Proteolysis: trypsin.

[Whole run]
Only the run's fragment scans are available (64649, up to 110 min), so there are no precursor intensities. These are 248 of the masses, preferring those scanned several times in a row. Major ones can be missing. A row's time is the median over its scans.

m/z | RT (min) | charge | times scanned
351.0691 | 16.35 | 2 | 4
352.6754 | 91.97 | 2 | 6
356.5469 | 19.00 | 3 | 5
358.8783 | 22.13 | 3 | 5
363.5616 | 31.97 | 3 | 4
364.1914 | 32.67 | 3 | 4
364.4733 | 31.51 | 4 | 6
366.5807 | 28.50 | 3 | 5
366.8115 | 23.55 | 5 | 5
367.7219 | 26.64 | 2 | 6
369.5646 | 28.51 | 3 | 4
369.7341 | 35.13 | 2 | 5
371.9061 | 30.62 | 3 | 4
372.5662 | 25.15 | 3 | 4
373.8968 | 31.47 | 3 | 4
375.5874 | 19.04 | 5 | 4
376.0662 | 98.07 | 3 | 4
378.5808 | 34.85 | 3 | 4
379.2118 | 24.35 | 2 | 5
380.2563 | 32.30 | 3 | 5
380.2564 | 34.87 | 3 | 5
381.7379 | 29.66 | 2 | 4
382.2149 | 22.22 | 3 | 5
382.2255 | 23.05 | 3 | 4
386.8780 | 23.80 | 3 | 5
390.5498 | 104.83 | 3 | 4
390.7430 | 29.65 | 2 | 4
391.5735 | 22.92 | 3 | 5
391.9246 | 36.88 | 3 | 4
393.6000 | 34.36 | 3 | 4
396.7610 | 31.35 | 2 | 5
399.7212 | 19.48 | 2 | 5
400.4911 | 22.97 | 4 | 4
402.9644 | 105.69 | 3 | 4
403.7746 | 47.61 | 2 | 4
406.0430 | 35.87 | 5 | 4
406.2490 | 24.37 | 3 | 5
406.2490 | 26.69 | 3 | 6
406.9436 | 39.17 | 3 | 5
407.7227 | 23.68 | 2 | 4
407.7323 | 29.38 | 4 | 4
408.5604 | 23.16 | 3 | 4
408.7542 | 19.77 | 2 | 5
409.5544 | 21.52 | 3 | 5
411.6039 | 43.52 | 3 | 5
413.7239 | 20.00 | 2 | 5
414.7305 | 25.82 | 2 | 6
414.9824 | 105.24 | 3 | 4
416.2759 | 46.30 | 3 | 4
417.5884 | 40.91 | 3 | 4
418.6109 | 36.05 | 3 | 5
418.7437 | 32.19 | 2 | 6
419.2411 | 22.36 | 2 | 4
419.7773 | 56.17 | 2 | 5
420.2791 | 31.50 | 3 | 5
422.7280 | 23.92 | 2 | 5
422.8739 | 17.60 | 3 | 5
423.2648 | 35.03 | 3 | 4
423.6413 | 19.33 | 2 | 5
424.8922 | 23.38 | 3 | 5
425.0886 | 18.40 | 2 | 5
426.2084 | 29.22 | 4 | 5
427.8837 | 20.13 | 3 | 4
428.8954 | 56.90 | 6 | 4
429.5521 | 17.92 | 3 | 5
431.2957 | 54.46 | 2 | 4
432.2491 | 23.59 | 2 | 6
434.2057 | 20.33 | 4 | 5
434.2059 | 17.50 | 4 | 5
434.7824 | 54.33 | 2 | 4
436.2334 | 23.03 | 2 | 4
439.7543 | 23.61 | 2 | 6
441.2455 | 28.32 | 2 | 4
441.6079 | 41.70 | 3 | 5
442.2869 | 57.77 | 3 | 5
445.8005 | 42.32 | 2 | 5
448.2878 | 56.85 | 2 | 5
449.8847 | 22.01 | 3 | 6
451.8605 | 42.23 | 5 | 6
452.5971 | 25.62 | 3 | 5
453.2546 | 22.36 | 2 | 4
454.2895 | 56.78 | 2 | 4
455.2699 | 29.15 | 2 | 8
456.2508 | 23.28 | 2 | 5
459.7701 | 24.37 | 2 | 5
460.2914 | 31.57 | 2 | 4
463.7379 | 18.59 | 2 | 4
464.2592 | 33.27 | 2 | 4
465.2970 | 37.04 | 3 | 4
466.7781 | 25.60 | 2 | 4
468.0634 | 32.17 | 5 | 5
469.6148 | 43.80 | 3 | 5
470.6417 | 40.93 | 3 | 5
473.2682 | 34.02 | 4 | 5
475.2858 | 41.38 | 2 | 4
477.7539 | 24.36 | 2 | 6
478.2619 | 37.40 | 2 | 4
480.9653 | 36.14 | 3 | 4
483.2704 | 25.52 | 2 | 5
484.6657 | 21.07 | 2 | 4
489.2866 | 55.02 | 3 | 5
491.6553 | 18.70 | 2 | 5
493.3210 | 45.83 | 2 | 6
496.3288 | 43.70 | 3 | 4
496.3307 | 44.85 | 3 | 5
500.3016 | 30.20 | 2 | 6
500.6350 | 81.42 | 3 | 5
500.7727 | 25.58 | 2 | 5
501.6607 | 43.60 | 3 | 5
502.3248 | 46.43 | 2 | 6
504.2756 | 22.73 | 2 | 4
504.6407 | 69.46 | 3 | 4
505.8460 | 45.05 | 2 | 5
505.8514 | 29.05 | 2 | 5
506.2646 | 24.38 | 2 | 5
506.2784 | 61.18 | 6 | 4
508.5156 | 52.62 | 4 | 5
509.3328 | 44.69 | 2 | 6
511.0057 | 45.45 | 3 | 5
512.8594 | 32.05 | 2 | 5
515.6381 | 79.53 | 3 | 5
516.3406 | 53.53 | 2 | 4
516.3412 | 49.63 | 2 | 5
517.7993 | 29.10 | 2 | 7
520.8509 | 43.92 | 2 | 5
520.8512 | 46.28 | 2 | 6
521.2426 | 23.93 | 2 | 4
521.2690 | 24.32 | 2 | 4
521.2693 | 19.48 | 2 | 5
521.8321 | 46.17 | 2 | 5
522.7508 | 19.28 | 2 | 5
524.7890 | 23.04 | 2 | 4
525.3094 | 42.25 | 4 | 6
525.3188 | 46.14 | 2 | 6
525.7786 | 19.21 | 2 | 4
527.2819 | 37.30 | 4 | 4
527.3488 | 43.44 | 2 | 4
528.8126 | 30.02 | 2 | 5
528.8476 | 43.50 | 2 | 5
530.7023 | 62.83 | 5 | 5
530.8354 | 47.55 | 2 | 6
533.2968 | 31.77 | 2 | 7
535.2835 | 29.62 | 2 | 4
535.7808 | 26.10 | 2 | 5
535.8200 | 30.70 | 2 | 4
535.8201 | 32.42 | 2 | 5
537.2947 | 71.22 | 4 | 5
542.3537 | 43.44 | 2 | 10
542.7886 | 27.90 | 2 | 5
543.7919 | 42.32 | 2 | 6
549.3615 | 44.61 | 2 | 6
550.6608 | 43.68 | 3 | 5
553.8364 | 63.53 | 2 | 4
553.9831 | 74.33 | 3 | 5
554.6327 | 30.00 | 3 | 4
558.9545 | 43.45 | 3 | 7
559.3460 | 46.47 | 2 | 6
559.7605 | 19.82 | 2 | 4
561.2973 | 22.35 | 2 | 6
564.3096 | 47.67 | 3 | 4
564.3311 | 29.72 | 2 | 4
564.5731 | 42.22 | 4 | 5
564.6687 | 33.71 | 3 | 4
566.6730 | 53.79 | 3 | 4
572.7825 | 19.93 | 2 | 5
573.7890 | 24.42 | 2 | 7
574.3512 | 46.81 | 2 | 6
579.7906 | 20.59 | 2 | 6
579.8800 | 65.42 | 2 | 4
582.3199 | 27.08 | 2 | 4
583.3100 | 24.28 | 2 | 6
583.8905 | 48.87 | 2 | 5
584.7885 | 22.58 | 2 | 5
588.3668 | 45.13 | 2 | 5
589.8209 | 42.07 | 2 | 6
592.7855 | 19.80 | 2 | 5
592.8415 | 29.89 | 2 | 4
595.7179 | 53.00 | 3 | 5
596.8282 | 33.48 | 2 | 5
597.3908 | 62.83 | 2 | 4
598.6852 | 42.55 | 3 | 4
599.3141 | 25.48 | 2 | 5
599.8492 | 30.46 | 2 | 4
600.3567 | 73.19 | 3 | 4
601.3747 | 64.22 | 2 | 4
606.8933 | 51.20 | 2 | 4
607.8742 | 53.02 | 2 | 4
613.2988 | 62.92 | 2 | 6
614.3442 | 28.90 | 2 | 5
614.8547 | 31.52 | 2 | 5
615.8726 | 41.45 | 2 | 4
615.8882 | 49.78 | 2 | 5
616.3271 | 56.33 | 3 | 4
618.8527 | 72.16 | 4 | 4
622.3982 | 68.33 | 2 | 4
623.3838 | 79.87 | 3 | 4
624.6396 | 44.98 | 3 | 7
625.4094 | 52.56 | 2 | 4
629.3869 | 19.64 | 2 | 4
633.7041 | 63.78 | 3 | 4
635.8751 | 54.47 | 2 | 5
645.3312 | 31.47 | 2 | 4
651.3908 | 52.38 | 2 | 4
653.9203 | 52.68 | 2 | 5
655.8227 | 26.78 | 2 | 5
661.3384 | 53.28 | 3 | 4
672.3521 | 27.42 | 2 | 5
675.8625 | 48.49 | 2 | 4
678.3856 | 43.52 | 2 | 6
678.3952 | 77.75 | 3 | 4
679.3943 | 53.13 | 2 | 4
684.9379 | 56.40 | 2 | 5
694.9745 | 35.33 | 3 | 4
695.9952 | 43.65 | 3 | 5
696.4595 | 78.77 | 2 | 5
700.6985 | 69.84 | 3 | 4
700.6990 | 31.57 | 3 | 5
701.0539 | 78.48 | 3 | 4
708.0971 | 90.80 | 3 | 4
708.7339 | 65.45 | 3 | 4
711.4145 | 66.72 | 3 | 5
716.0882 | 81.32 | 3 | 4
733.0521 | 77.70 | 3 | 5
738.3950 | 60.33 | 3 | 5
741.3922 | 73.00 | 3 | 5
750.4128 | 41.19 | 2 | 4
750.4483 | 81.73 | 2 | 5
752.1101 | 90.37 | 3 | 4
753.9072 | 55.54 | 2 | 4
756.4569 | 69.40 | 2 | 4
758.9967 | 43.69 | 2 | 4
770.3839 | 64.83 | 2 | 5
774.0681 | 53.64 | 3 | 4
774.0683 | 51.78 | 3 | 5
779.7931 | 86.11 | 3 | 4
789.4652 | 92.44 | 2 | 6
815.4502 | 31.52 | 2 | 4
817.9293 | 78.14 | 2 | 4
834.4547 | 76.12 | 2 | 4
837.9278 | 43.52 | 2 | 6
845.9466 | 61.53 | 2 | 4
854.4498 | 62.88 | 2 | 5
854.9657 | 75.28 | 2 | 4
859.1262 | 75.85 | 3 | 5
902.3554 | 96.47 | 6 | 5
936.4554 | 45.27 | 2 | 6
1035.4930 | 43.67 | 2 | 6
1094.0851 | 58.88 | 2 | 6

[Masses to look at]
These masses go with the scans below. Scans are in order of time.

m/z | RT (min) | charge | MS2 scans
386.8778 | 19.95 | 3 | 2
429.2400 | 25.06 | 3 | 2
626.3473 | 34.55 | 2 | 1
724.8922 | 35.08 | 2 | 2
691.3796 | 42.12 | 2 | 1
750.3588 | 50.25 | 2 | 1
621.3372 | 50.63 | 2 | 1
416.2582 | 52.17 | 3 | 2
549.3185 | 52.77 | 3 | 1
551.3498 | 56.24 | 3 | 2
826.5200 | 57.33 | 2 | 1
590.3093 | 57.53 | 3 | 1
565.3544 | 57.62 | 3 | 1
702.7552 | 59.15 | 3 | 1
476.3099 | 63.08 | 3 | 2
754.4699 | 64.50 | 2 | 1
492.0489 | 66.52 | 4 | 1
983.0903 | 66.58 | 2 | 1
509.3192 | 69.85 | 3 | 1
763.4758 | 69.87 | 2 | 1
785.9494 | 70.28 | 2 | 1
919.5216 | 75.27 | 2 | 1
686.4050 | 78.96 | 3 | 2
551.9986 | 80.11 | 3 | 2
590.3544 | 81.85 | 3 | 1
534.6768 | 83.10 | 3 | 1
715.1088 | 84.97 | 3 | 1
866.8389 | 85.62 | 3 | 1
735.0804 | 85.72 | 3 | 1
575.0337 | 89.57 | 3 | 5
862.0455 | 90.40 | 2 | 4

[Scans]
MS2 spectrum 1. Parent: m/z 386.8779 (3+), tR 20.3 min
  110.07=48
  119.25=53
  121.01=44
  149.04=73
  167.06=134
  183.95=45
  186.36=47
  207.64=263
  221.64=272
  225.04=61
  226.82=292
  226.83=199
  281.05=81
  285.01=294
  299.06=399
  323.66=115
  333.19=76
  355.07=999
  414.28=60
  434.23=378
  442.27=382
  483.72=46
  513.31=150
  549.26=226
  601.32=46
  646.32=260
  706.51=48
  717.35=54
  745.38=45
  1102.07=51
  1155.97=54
Best candidate: [TMTpro]-HAPN[Deamidated]TGTR, confident, 99%
Peak labels: 333.19 [y3], 434.23 [y4], 549.26 [y5], 646.32 [y6], 323.66 [y6 2+], 717.35 [y7], 442.27 [b1], 221.64 [b1 2+], 513.31 [b2], 414.28 [a1], 110.07 [imm. H]

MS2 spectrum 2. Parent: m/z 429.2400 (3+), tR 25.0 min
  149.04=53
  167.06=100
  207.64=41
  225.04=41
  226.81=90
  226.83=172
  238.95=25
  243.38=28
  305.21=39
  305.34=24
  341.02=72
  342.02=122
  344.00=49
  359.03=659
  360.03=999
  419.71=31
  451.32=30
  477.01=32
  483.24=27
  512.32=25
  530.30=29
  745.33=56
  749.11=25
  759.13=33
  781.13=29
Best candidate: unknown

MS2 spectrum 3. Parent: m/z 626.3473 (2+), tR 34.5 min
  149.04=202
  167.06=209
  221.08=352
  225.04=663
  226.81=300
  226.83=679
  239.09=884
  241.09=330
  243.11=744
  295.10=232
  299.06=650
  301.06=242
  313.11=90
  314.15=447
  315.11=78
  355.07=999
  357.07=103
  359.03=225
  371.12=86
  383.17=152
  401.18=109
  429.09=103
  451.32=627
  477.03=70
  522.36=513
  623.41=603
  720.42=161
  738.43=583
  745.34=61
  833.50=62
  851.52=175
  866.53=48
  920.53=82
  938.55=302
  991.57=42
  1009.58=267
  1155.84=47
Best candidate: NQASLDTAK[TMTpro], confident, 99%
Peak labels: 451.32 [y1], 522.36 [y2], 623.41 [y3], 738.43 [y4], 851.52 [y5], 938.55 [y6], 1009.58 [y7], 243.11 [b2], 314.15 [b3], 401.18 [b4], 720.42 [y4-H2O], 833.50 [y5-H2O], 920.53 [y6-H2O], 991.57 [y7-H2O], 383.17 [b4-H2O]

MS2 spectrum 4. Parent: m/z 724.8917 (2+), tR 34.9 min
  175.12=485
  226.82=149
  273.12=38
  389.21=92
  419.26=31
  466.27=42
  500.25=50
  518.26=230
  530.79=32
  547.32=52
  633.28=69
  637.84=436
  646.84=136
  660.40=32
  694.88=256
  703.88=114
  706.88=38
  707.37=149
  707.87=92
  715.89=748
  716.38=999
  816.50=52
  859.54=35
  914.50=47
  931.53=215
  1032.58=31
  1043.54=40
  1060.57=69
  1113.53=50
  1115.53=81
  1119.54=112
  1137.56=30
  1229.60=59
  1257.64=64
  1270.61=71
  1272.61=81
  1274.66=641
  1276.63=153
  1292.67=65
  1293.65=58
Best candidate: [TMTpro]-NQLRDEVDR, confident, 99%
Peak labels: 175.12 [y1], 389.21 [y3], 518.26 [y4], 633.28 [y5], 419.26 [b1], 547.32 [b2], 660.40 [b3], 816.50 [b4], 931.53 [b5], 466.27 [b5 2+], 1060.57 [b6], 530.79 [b6 2+], 1274.66 [b8], 637.84 [b8 2+], 273.12 [y2-NH3], 500.25 [y4-H2O], 914.50 [b5-NH3], 1043.54 [b6-NH3], 1257.64 [b8-NH3], 715.89 [precursor-H2O 2+], 716.38 [precursor-NH3 2+]

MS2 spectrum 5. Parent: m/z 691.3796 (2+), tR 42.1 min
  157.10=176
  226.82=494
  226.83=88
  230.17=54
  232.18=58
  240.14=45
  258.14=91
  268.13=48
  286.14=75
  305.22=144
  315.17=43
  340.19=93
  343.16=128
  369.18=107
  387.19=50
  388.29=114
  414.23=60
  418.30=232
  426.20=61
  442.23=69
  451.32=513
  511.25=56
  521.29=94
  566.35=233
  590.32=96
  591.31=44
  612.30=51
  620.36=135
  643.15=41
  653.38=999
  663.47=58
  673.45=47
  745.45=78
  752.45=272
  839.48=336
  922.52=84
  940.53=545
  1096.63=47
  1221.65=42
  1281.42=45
Best candidate: GVEGVTSVSDK[TMTpro], confident, 99%
Peak labels: 451.32 [y1], 566.35 [y2], 653.38 [y3], 752.45 [y4], 839.48 [y5], 940.53 [y6], 157.10 [b2], 286.14 [b3], 343.16 [b4], 442.23 [b5], 922.52 [y6-H2O], 268.13 [b3-H2O], 612.30 [b7-H2O], 258.14 [a3], 315.17 [a4], 414.23 [a5], 387.19 [int EGVT], 305.22 [intact tag]

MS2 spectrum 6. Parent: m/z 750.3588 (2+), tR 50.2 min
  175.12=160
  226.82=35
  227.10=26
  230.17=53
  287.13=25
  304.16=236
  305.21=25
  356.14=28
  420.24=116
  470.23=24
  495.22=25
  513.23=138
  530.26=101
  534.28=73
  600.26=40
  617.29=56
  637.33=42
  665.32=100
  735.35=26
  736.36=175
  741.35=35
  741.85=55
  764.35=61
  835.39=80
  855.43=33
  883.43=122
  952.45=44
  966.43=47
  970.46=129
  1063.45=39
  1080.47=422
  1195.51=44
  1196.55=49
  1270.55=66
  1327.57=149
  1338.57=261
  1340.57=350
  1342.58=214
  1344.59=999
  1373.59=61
Best candidate: [TMTpro]-DNMAFSPEER, confident, 99%
Peak labels: 175.12 [y1], 304.16 [y2], 530.26 [y4], 617.29 [y5], 764.35 [y6], 835.39 [y7], 966.43 [y8], 1080.47 [y9], 420.24 [b1], 534.28 [b2], 665.32 [b3], 736.36 [b4], 883.43 [b5], 970.46 [b6], 1196.55 [b8], 287.13 [y2-NH3], 513.23 [y4-NH3], 600.26 [y5-NH3], 1063.45 [y9-NH3], 952.45 [b6-H2O], 637.33 [a3], 855.43 [a5], 741.35 [precursor-H2O 2+], 741.85 [precursor-NH3 2+], 227.10 [int PE], 356.14 [int PEE], 305.21 [intact tag]

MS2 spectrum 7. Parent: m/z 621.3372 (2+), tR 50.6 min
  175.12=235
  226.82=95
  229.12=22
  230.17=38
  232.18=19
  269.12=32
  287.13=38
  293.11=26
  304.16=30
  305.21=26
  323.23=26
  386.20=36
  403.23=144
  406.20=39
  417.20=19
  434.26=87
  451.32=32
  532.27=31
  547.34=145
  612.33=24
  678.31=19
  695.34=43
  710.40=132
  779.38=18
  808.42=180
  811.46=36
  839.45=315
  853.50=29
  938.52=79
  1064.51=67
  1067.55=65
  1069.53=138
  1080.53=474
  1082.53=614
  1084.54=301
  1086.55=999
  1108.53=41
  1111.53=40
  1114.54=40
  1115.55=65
Best candidate: [TMTpro]-ELYEVER, confident, 99%
Peak labels: 175.12 [y1], 304.16 [y2], 403.23 [y3], 532.27 [y4], 695.34 [y5], 808.42 [y6], 434.26 [b1], 547.34 [b2], 710.40 [b3], 839.45 [b4], 938.52 [b5], 1067.55 [b6], 287.13 [y2-NH3], 386.20 [y3-NH3], 678.31 [y5-NH3], 811.46 [a4], 612.33 [precursor-H2O 2+], 406.20 [int LYE], 305.21 [intact tag]

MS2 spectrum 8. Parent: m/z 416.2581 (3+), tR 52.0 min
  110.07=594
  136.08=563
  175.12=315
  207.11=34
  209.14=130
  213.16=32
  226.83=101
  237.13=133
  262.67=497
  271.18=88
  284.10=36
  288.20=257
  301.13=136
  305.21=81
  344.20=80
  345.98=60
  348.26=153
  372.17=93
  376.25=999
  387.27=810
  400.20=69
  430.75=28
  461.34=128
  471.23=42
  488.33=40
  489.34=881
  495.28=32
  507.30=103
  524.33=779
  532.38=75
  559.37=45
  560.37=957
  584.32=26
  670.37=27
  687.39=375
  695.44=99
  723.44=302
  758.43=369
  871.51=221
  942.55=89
Best candidate: [TMTpro]-AIAYHVLR, confident, 99%
Peak labels: 175.12 [y1], 288.20 [y2], 387.27 [y3], 524.33 [y4], 262.67 [y4 2+], 687.39 [y5], 344.20 [y5 2+], 758.43 [y6], 871.51 [y7], 376.25 [b1], 489.34 [b2], 560.37 [b3], 723.44 [b4], 430.75 [b5 2+], 271.18 [y2-NH3], 507.30 [y4-NH3], 670.37 [y5-NH3], 348.26 [a1], 461.34 [a2], 532.38 [a3], 695.44 [a4], 209.14 [int HV-CO], 213.16 [int VL], 237.13 [int HV], 301.13 [int YH], 372.17 [int AYH], 400.20 [int YHV], 471.23 [int AYHV], 110.07 [imm. H], 136.08 [imm. Y], 305.21 [intact tag]

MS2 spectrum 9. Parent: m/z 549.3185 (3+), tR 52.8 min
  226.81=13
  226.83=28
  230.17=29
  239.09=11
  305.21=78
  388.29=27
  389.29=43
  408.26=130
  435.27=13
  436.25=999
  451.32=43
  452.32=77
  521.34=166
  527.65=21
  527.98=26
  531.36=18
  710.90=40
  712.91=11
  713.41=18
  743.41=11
Best candidate: no peptide assigned

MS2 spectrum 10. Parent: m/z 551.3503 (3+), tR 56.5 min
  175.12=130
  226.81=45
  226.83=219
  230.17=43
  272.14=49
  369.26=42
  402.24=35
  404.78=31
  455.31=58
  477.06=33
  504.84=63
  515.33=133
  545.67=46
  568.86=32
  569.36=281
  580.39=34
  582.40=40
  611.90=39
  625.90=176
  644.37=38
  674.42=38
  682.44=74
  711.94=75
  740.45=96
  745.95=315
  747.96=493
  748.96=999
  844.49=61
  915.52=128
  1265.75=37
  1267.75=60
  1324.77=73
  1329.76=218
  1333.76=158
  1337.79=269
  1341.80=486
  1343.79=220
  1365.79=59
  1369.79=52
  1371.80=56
Best candidate: [TMTpro]-K[TMTpro]ATVELLNR, confident, 99%
Peak labels: 175.12 [y1], 402.24 [y3], 515.33 [y4], 644.37 [y5], 844.49 [y7], 915.52 [y8], 369.26 [b1 2+], 404.78 [b2 2+], 455.31 [b3 2+], 504.84 [b4 2+], 569.36 [b5 2+], 625.90 [b6 2+], 682.44 [b7 2+], 272.14 [y2-NH3], 545.67 [precursor-NH3 3+]

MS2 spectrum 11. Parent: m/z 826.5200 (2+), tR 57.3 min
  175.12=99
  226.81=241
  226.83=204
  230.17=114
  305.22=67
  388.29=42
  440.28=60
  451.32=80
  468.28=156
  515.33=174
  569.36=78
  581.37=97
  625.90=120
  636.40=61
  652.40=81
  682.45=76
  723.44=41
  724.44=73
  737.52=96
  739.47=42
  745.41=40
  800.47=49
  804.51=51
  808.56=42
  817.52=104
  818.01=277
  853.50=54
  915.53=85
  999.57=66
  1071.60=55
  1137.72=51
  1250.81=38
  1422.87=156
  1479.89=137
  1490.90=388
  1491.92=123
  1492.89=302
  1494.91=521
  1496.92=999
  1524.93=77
The same neutral mass as scan 10, in a different charge state. Recurring here: scan 10's b5 2+, b6 2+, b7 2+, y1, y4 and y8.
Best candidate: [TMTpro]-K[TMTpro]ATVELLNR, confident, 99%
Peak labels: 175.12 [y1], 515.33 [y4], 915.53 [y8], 737.52 [b1], 808.56 [b2], 1137.72 [b5], 569.36 [b5 2+], 1250.81 [b6], 625.90 [b6 2+], 682.45 [b7 2+], 739.47 [b8 2+], 817.52 [precursor-H2O 2+], 818.01 [precursor-NH3 2+], 305.22 [intact tag]

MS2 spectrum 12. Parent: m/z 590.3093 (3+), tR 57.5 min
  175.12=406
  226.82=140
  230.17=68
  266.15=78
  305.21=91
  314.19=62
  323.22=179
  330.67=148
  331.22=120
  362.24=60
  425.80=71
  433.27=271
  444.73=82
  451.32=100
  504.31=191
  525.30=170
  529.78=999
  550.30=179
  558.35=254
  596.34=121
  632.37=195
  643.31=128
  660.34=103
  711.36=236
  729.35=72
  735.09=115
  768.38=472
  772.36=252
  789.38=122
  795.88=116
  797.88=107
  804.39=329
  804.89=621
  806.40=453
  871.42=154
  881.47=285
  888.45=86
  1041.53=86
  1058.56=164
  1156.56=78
Best candidate: [TMTpro]-GYAN[Deamidated]GLVEEAERR, confident, 99%
Peak labels: 175.12 [y1], 331.22 [y2], 266.15 [y4 2+], 660.34 [y5], 330.67 [y5 2+], 789.38 [y6], 888.45 [y7], 444.73 [y7 2+], 1058.56 [y9], 529.78 [y9 2+], 362.24 [b1], 525.30 [b2], 596.34 [b3], 711.36 [b4], 768.38 [b5], 881.47 [b6], 314.19 [y2-NH3], 643.31 [y5-NH3], 772.36 [y6-NH3], 871.42 [y7-NH3], 1041.53 [y9-NH3], 1156.56 [y10-NH3], 305.21 [intact tag]

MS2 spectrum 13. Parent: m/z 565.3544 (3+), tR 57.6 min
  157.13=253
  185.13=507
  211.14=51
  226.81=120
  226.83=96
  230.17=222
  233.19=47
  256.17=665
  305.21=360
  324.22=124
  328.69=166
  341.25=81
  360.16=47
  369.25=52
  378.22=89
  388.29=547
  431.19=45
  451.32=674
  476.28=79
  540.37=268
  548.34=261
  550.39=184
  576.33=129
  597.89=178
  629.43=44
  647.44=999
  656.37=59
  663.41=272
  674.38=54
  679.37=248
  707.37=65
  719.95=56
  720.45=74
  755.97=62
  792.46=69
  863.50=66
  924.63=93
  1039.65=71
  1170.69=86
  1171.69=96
Best candidate: IAALMDK[TMTpro]PVK[TMTpro], confident, 99%
Peak labels: 451.32 [y1], 550.39 [y2], 647.44 [y3], 324.22 [y3 2+], 540.37 [y4 2+], 597.89 [y5 2+], 663.41 [y6 2+], 719.95 [y7 2+], 185.13 [b2], 256.17 [b3], 369.25 [b4], 629.43 [y3-H2O], 157.13 [a2], 341.25 [a4], 360.16 [int LMD], 431.19 [int ALMD], 548.34 [int DK[TMTpro]], 679.37 [int MDK[TMTpro]], 792.46 [int LMDK[TMTpro]], 305.21 [intact tag], 720.45 [y7 2+ 13C]

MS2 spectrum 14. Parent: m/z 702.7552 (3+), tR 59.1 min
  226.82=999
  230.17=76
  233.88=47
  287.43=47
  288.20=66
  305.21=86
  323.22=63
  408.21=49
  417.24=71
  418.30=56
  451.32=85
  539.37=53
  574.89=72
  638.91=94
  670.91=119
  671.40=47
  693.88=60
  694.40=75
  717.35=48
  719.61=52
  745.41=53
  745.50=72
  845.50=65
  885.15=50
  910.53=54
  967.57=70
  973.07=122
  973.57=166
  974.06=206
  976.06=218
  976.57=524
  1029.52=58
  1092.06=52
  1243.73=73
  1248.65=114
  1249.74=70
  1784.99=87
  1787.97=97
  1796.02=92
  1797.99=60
Best candidate: [TMTpro]-LK[TMTpro]VQAQIQGDEIR, fairly confident, 90%
Peak labels: 288.20 [y2], 417.24 [y3], 717.35 [y6], 1029.52 [y9], 418.30 [b1], 539.37 [b4 2+], 574.89 [b5 2+], 638.91 [b6 2+], 845.50 [b10 2+], 305.21 [intact tag]

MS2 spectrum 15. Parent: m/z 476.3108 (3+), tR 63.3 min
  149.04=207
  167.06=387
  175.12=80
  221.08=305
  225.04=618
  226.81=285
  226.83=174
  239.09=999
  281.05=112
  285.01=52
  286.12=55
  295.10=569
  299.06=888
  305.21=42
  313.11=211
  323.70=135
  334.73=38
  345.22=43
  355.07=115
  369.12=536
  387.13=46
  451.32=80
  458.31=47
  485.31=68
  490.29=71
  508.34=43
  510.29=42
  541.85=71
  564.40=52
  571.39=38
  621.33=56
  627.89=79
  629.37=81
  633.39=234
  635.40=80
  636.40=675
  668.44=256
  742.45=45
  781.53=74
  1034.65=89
Best candidate: [TMTpro]-AGGRIPLIIGR, fairly confident, 90%
Peak labels: 175.12 [y1], 345.22 [y3], 458.31 [y4], 571.39 [y5], 668.44 [y6], 334.73 [y6 2+], 781.53 [y7], 490.29 [b3], 323.70 [b4 2+], 485.31 [b7 2+], 541.85 [b8 2+], 1034.65 [y10-NH3], 629.37 [b4-NH3], 742.45 [b5-NH3], 305.21 [intact tag]

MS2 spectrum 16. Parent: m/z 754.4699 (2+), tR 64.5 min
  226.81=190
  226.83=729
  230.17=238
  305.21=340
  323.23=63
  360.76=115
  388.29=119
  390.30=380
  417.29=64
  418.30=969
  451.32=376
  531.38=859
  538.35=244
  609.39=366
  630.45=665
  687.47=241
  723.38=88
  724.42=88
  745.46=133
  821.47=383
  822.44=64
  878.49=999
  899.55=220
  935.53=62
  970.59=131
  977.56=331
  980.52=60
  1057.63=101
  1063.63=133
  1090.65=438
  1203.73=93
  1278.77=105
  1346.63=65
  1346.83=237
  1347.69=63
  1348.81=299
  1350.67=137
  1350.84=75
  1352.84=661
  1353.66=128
Best candidate: [TMTpro]-ILVGPDASK[TMTpro], confident, 99%
Peak labels: 451.32 [y1], 538.35 [y2], 609.39 [y3], 724.42 [y4], 821.47 [y5], 878.49 [y6], 977.56 [y7], 1090.65 [y8], 418.30 [b1], 531.38 [b2], 630.45 [b3], 687.47 [b4], 899.55 [b6], 970.59 [b7], 1057.63 [b8], 390.30 [a1], 305.21 [intact tag]

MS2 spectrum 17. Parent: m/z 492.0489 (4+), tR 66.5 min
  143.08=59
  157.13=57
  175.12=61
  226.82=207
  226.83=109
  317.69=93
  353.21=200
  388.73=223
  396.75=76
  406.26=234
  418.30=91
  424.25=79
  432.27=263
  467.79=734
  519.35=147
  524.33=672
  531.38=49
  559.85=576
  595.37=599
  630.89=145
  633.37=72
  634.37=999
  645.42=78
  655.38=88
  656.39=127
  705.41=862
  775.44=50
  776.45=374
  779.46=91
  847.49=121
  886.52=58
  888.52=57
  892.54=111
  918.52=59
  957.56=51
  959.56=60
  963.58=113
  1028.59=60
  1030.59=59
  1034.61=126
Best candidate: [TMTpro]-TLDAAAALAAANK[TMTpro]R, confident, 99%
Peak labels: 175.12 [y1], 396.75 [y4 2+], 432.27 [y5 2+], 467.79 [y6 2+], 524.33 [y7 2+], 559.85 [y8 2+], 595.37 [y9 2+], 630.89 [y10 2+], 406.26 [b1], 519.35 [b2], 634.37 [b3], 705.41 [b4], 776.45 [b5], 847.49 [b6], 918.52 [b7], 143.08 [int AA]

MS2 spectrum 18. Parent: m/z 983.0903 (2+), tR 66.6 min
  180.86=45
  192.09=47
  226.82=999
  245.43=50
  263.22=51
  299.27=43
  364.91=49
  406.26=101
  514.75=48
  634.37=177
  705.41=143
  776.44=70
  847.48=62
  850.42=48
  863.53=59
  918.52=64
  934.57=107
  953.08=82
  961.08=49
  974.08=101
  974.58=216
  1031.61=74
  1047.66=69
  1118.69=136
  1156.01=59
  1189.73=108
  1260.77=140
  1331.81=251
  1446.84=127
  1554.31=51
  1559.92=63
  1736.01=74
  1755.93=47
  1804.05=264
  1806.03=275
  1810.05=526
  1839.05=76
The same neutral mass as scan 17, at another charge and at about the same time. Shared peaks include that scan's b1, b3, b4, b5, b6 and b7.
Best candidate: [TMTpro]-TLDAAAALAAANK[TMTpro]R, confident, 99%
Peak labels: 863.53 [y5], 934.57 [y6], 1047.66 [y7], 1118.69 [y8], 1189.73 [y9], 1260.77 [y10], 1331.81 [y11], 1446.84 [y12], 1559.92 [y13], 406.26 [b1], 634.37 [b3], 705.41 [b4], 776.44 [b5], 847.48 [b6], 918.52 [b7], 1031.61 [b8], 974.08 [precursor-H2O 2+], 974.58 [precursor-NH3 2+]

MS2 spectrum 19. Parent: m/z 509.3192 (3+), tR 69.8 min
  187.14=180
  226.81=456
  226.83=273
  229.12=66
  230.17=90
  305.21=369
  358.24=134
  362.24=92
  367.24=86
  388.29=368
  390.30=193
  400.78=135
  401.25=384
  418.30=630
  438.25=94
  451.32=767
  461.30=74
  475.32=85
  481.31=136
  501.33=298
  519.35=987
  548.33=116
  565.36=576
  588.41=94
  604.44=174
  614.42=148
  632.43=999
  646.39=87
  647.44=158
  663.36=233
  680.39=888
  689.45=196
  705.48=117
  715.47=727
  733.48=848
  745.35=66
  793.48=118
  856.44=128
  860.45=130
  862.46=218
Best candidate: [TMTpro]-ITLTIDNK[TMTpro], confident, 99%
Peak labels: 451.32 [y1], 565.36 [y2], 680.39 [y3], 793.48 [y4], 418.30 [b1], 519.35 [b2], 632.43 [b3], 733.48 [b4], 548.33 [y2-NH3], 663.36 [y3-NH3], 501.33 [b2-H2O], 614.42 [b3-H2O], 715.47 [b4-H2O], 390.30 [a1], 604.44 [a3], 705.48 [a4], 229.12 [int ID], 305.21 [intact tag]

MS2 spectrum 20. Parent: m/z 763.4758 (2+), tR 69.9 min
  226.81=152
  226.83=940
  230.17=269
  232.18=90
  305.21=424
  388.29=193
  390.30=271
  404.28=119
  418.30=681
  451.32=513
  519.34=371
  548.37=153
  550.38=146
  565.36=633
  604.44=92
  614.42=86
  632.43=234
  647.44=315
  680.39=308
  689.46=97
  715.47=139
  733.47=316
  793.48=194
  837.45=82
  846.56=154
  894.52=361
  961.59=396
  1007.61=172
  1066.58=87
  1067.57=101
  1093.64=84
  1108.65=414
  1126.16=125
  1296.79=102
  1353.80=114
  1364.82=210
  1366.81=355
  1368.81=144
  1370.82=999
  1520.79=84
The same neutral mass as scan 19, in a different charge state and at about the same time. Recurring here: that scan's b1, b2, b3, b4, y1, y2, y3 and y4.
Best candidate: [TMTpro]-ITLTIDNK[TMTpro], confident, 99%
Peak labels: 451.32 [y1], 565.36 [y2], 680.39 [y3], 793.48 [y4], 894.52 [y5], 1007.61 [y6], 1108.65 [y7], 418.30 [b1], 519.34 [b2], 632.43 [b3], 733.47 [b4], 846.56 [b5], 961.59 [b6], 614.42 [b3-H2O], 715.47 [b4-H2O], 390.30 [a1], 604.44 [a3], 305.21 [intact tag]

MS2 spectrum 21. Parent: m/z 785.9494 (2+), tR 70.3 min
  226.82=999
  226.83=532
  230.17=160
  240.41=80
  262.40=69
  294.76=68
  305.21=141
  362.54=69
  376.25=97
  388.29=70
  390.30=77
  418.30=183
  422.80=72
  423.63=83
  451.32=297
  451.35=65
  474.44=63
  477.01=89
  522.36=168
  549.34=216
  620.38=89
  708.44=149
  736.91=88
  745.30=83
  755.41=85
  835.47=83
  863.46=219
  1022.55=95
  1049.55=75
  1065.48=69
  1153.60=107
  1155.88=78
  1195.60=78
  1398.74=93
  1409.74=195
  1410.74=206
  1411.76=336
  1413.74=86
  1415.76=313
Best candidate: [TMTpro]-LMANEWAK[TMTpro], confident, 99%
Peak labels: 451.32 [y1], 522.36 [y2], 708.44 [y3], 1022.55 [y6], 1153.60 [y7], 418.30 [b1], 549.34 [b2], 620.38 [b3], 863.46 [b5], 1049.55 [b6], 390.30 [a1], 835.47 [a5], 305.21 [intact tag]

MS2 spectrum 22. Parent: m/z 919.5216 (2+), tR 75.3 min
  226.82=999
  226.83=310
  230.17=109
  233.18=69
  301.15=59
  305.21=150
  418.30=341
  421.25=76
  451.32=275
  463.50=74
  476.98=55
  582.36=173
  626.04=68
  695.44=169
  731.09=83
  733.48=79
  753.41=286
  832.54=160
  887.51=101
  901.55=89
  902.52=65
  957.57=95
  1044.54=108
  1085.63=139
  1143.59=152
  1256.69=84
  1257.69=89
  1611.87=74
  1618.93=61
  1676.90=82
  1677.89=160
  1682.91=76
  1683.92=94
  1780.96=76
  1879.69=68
Best candidate: [TMTpro]-LYGN[Deamidated]QYVIMK[TMTpro], confident, 99%
Peak labels: 451.32 [y1], 582.36 [y2], 695.44 [y3], 957.57 [y5], 1085.63 [y6], 1257.69 [y8], 418.30 [b1], 753.41 [b4], 1044.54 [b6], 1143.59 [b7], 1256.69 [b8], 305.21 [intact tag]

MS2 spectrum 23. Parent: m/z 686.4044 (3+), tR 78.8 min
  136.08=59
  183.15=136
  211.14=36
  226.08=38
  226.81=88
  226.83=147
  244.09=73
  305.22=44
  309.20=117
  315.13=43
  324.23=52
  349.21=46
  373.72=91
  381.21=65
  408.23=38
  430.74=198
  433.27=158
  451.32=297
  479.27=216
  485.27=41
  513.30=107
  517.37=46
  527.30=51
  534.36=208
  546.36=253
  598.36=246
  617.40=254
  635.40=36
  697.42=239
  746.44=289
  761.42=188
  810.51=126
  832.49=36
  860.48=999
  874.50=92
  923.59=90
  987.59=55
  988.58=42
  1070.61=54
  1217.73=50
Best candidate: [TMTpro]-QIAENPILLYM[Oxidation]K[TMTpro], confident, 99%
Peak labels: 451.32 [y1], 598.36 [y2], 761.42 [y3], 381.21 [y3 2+], 874.50 [y4], 987.59 [y5], 433.27 [b1], 546.36 [b2], 617.40 [b3], 746.44 [b4], 860.48 [b5], 1070.61 [b7], 534.36 [y2-CH4SO], 697.42 [y3-CH4SO], 349.21 [y3-CH4SO 2+], 810.51 [y4-CH4SO], 923.59 [y5-CH4SO], 832.49 [a5], 183.15 [int PI-CO], 211.14 [int PI], 226.08 [int EN-H2O], 244.09 [int EN], 315.13 [int AEN], 324.23 [int PIL], 136.08 [imm. Y], 305.22 [intact tag]

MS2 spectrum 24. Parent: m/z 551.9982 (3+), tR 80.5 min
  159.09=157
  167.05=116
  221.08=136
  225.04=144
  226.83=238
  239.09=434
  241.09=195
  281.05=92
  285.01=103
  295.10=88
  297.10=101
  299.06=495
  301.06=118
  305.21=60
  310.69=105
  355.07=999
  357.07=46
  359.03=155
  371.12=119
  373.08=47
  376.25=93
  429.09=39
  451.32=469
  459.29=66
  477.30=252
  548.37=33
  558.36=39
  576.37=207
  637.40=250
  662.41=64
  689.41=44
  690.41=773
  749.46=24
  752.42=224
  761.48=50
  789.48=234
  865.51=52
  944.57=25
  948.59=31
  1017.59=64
Best candidate: [TMTpro]-ATVNVLN[Deamidated]WK[TMTpro], confident, 99%
Peak labels: 451.32 [y1], 637.40 [y2], 752.42 [y3], 865.51 [y4], 376.25 [b1], 477.30 [b2], 576.37 [b3], 690.41 [b4], 789.48 [b5], 1017.59 [b7], 310.69 [y2-NH3 2+], 459.29 [b2-H2O], 558.36 [b3-H2O], 548.37 [a3], 662.41 [a4], 761.48 [a5], 159.09 [imm. W], 305.21 [intact tag]

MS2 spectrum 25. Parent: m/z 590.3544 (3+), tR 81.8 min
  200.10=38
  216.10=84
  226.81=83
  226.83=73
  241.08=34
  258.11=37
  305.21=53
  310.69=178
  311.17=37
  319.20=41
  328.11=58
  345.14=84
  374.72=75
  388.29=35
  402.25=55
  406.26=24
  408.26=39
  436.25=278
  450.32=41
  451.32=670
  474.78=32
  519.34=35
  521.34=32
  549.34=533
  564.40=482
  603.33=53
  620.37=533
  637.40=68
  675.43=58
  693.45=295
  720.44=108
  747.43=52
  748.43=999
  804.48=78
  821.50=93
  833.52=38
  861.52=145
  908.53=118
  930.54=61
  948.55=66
Best candidate: [TMTpro]-MIAQISQELK[TMTpro], confident, 99%
Peak labels: 451.32 [y1], 564.40 [y2], 693.45 [y3], 821.50 [y4], 908.53 [y5], 436.25 [b1], 549.34 [b2], 620.37 [b3], 748.43 [b4], 861.52 [b5], 948.55 [b6], 675.43 [y3-H2O], 804.48 [y4-NH3], 402.25 [y4-H2O 2+], 930.54 [b6-H2O], 408.26 [a1], 521.34 [a2], 720.44 [a4], 833.52 [a5], 200.10 [int AQ], 216.10 [int SQ], 258.11 [int QE], 345.14 [int SQE], 305.21 [intact tag]

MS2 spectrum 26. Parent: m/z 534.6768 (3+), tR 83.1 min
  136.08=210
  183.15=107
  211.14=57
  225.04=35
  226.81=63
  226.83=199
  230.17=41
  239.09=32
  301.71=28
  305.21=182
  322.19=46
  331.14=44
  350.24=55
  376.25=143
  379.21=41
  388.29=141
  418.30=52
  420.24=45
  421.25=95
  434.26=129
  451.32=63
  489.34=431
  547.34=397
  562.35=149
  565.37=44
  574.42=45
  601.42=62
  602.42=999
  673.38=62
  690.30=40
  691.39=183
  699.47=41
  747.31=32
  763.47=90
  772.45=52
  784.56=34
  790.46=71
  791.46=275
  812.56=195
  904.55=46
Best candidate: [TMTpro]-ALLPLVEE[Dehydrated]K[TMTpro], leaning, 80% or [TMTpro]-ALLPLVE[Dehydrated]EK[TMTpro], doubtful, 5%
The doubt is over which residue is modified.
Peak labels for the leading candidate: 451.32 [y1], 562.35 [y2], 691.39 [y3], 790.46 [y4], 376.25 [b1], 489.34 [b2], 602.42 [b3], 699.47 [b4], 812.56 [b5], 673.38 [y3-H2O], 772.45 [y4-H2O], 574.42 [a3], 784.56 [a5], 183.15 [int LP-CO], 211.14 [int LP], 305.21 [intact tag]

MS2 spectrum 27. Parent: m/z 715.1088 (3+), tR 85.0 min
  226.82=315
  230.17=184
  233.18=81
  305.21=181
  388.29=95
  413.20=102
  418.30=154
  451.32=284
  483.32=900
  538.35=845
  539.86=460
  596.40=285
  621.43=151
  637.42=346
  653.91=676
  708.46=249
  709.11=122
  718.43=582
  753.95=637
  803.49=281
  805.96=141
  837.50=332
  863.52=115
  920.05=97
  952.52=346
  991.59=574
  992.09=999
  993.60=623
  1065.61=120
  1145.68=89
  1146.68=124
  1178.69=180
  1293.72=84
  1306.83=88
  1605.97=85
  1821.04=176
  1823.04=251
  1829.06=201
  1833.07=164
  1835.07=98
Best candidate: [TMTpro]-LK[TMTpro]DLIDEAVSK[TMTpro], confident, 99%
Peak labels: 451.32 [y1], 538.35 [y2], 637.42 [y3], 708.46 [y4], 837.50 [y5], 952.52 [y6], 1065.61 [y7], 1178.69 [y8], 1293.72 [y9], 863.52 [y10 2+], 418.30 [b1], 483.32 [b3 2+], 539.86 [b4 2+], 596.40 [b5 2+], 1306.83 [b6], 653.91 [b6 2+], 718.43 [b7 2+], 753.95 [b8 2+], 1605.97 [b9], 803.49 [b9 2+], 709.11 [precursor-H2O 3+], 305.21 [intact tag]

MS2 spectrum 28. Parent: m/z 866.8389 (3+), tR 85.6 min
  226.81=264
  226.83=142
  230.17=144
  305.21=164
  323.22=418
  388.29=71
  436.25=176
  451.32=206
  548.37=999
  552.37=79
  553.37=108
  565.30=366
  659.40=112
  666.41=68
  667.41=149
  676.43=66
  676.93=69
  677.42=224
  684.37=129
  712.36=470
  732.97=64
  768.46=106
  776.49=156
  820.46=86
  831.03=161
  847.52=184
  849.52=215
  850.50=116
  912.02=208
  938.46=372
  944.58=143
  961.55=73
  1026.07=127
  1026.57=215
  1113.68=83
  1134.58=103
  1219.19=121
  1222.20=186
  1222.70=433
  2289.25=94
Best candidate: [TMTpro]-MLPSK[TMTpro]EVEQTGLEPK[TMTpro], fairly confident, 85%
Peak labels: 451.32 [y1], 548.37 [y2], 677.42 [y3], 847.52 [y5], 436.25 [b1], 961.55 [b12 2+], 1026.07 [b13 2+], 659.40 [y3-H2O], 305.21 [intact tag], 1026.57 [b13 2+ 13C]

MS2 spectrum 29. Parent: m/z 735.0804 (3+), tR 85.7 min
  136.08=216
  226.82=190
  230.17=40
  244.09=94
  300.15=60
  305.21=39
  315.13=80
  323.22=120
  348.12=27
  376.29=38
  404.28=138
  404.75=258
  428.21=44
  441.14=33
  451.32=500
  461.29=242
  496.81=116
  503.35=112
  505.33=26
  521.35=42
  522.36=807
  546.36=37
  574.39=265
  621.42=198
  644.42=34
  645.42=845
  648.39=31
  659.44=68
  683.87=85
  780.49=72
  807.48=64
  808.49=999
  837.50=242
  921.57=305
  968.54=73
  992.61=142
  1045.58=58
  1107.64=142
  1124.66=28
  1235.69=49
Best candidate: [TMTpro]-VVAAYLADQMTDVAK[TMTpro], confident, 99%
Peak labels: 451.32 [y1], 522.36 [y2], 621.42 [y3], 837.50 [y5], 968.54 [y6], 404.28 [b1], 503.35 [b2], 574.39 [b3], 645.42 [b4], 808.49 [b5], 921.57 [b6], 992.61 [b7], 1107.64 [b8], 1235.69 [b9], 505.33 [y2-NH3], 376.29 [a1], 780.49 [a5], 244.09 [int DQ], 300.15 [int LAD], 315.13 [int ADQ], 348.12 [int MTD], 428.21 [int LADQ], 136.08 [imm. Y], 305.21 [intact tag]

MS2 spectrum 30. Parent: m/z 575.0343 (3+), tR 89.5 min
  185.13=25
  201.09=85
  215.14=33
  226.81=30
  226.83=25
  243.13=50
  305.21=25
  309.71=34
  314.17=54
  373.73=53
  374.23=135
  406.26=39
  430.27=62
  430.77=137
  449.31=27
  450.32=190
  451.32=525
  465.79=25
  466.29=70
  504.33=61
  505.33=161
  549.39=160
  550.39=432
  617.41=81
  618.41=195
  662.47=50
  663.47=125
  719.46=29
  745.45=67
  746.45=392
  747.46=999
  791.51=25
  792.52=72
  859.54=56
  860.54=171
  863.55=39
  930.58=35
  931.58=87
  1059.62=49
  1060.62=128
Best candidate: [TMTpro]-TVLEIAELVK[TMTpro], confident, 99%
Peak labels: 451.32 [y1], 550.39 [y2], 663.47 [y3], 792.52 [y4], 863.55 [y5], 406.26 [b1], 505.33 [b2], 618.41 [b3], 747.46 [b4], 860.54 [b5], 931.58 [b6], 1060.62 [b7], 719.46 [a4], 185.13 [int IA], 201.09 [int AE], 215.14 [int LE-CO], 243.13 [int LE], 314.17 [int EIA], 305.21 [intact tag]

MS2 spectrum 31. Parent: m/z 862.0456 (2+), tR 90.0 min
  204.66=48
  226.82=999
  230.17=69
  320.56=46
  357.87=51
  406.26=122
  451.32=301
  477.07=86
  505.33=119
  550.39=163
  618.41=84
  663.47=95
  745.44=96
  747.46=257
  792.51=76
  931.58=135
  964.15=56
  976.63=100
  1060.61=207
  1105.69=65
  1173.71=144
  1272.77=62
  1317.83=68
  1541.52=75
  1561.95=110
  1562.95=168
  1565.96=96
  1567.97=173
The same neutral mass as scan 30, in a different charge state and at about the same time. Recurring here: scan 30's b3, b4, b6, b7, y1, y2, y3 and y4.
Best candidate: [TMTpro]-TVLEIAELVK[TMTpro], confident, 99%
Peak labels: 451.32 [y1], 550.39 [y2], 663.47 [y3], 792.51 [y4], 976.63 [y6], 1105.69 [y7], 1317.83 [y9], 406.26 [b1], 505.33 [b2], 618.41 [b3], 747.46 [b4], 931.58 [b6], 1060.61 [b7], 1173.71 [b8], 1272.77 [b9]

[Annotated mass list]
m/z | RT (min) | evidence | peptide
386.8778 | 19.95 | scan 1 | [TMTpro]-HAPN[Deamidated]TGTR
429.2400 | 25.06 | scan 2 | not assigned
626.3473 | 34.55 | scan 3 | NQASLDTAK[TMTpro]
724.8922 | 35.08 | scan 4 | [TMTpro]-NQLRDEVDR
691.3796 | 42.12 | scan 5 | GVEGVTSVSDK[TMTpro]
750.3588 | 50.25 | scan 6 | [TMTpro]-DNMAFSPEER
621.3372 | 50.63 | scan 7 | [TMTpro]-ELYEVER
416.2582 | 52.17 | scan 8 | [TMTpro]-AIAYHVLR
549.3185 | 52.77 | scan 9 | not assigned
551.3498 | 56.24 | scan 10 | [TMTpro]-K[TMTpro]ATVELLNR
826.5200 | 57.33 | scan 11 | [TMTpro]-K[TMTpro]ATVELLNR
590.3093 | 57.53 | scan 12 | [TMTpro]-GYAN[Deamidated]GLVEEAERR
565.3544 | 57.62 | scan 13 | IAALMDK[TMTpro]PVK[TMTpro]
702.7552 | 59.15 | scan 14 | [TMTpro]-LK[TMTpro]VQAQIQGDEIR
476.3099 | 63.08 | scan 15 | [TMTpro]-AGGRIPLIIGR
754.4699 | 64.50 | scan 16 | [TMTpro]-ILVGPDASK[TMTpro]
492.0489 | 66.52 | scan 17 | [TMTpro]-TLDAAAALAAANK[TMTpro]R
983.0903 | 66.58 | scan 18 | [TMTpro]-TLDAAAALAAANK[TMTpro]R
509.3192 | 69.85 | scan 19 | [TMTpro]-ITLTIDNK[TMTpro]
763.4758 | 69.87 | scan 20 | [TMTpro]-ITLTIDNK[TMTpro]
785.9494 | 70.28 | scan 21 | [TMTpro]-LMANEWAK[TMTpro]
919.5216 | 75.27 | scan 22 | [TMTpro]-LYGN[Deamidated]QYVIMK[TMTpro]
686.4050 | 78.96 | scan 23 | [TMTpro]-QIAENPILLYM[Oxidation]K[TMTpro]
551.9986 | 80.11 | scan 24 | [TMTpro]-ATVNVLN[Deamidated]WK[TMTpro]
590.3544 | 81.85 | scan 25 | [TMTpro]-MIAQISQELK[TMTpro]
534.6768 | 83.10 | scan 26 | [TMTpro]-ALLPLVEE[Dehydrated]K[TMTpro] (site uncertain)
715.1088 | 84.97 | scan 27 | [TMTpro]-LK[TMTpro]DLIDEAVSK[TMTpro]
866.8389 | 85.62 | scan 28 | [TMTpro]-MLPSK[TMTpro]EVEQTGLEPK[TMTpro]
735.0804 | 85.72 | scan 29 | [TMTpro]-VVAAYLADQMTDVAK[TMTpro]
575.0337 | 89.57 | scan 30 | [TMTpro]-TVLEIAELVK[TMTpro]
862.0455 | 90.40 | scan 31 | [TMTpro]-TVLEIAELVK[TMTpro]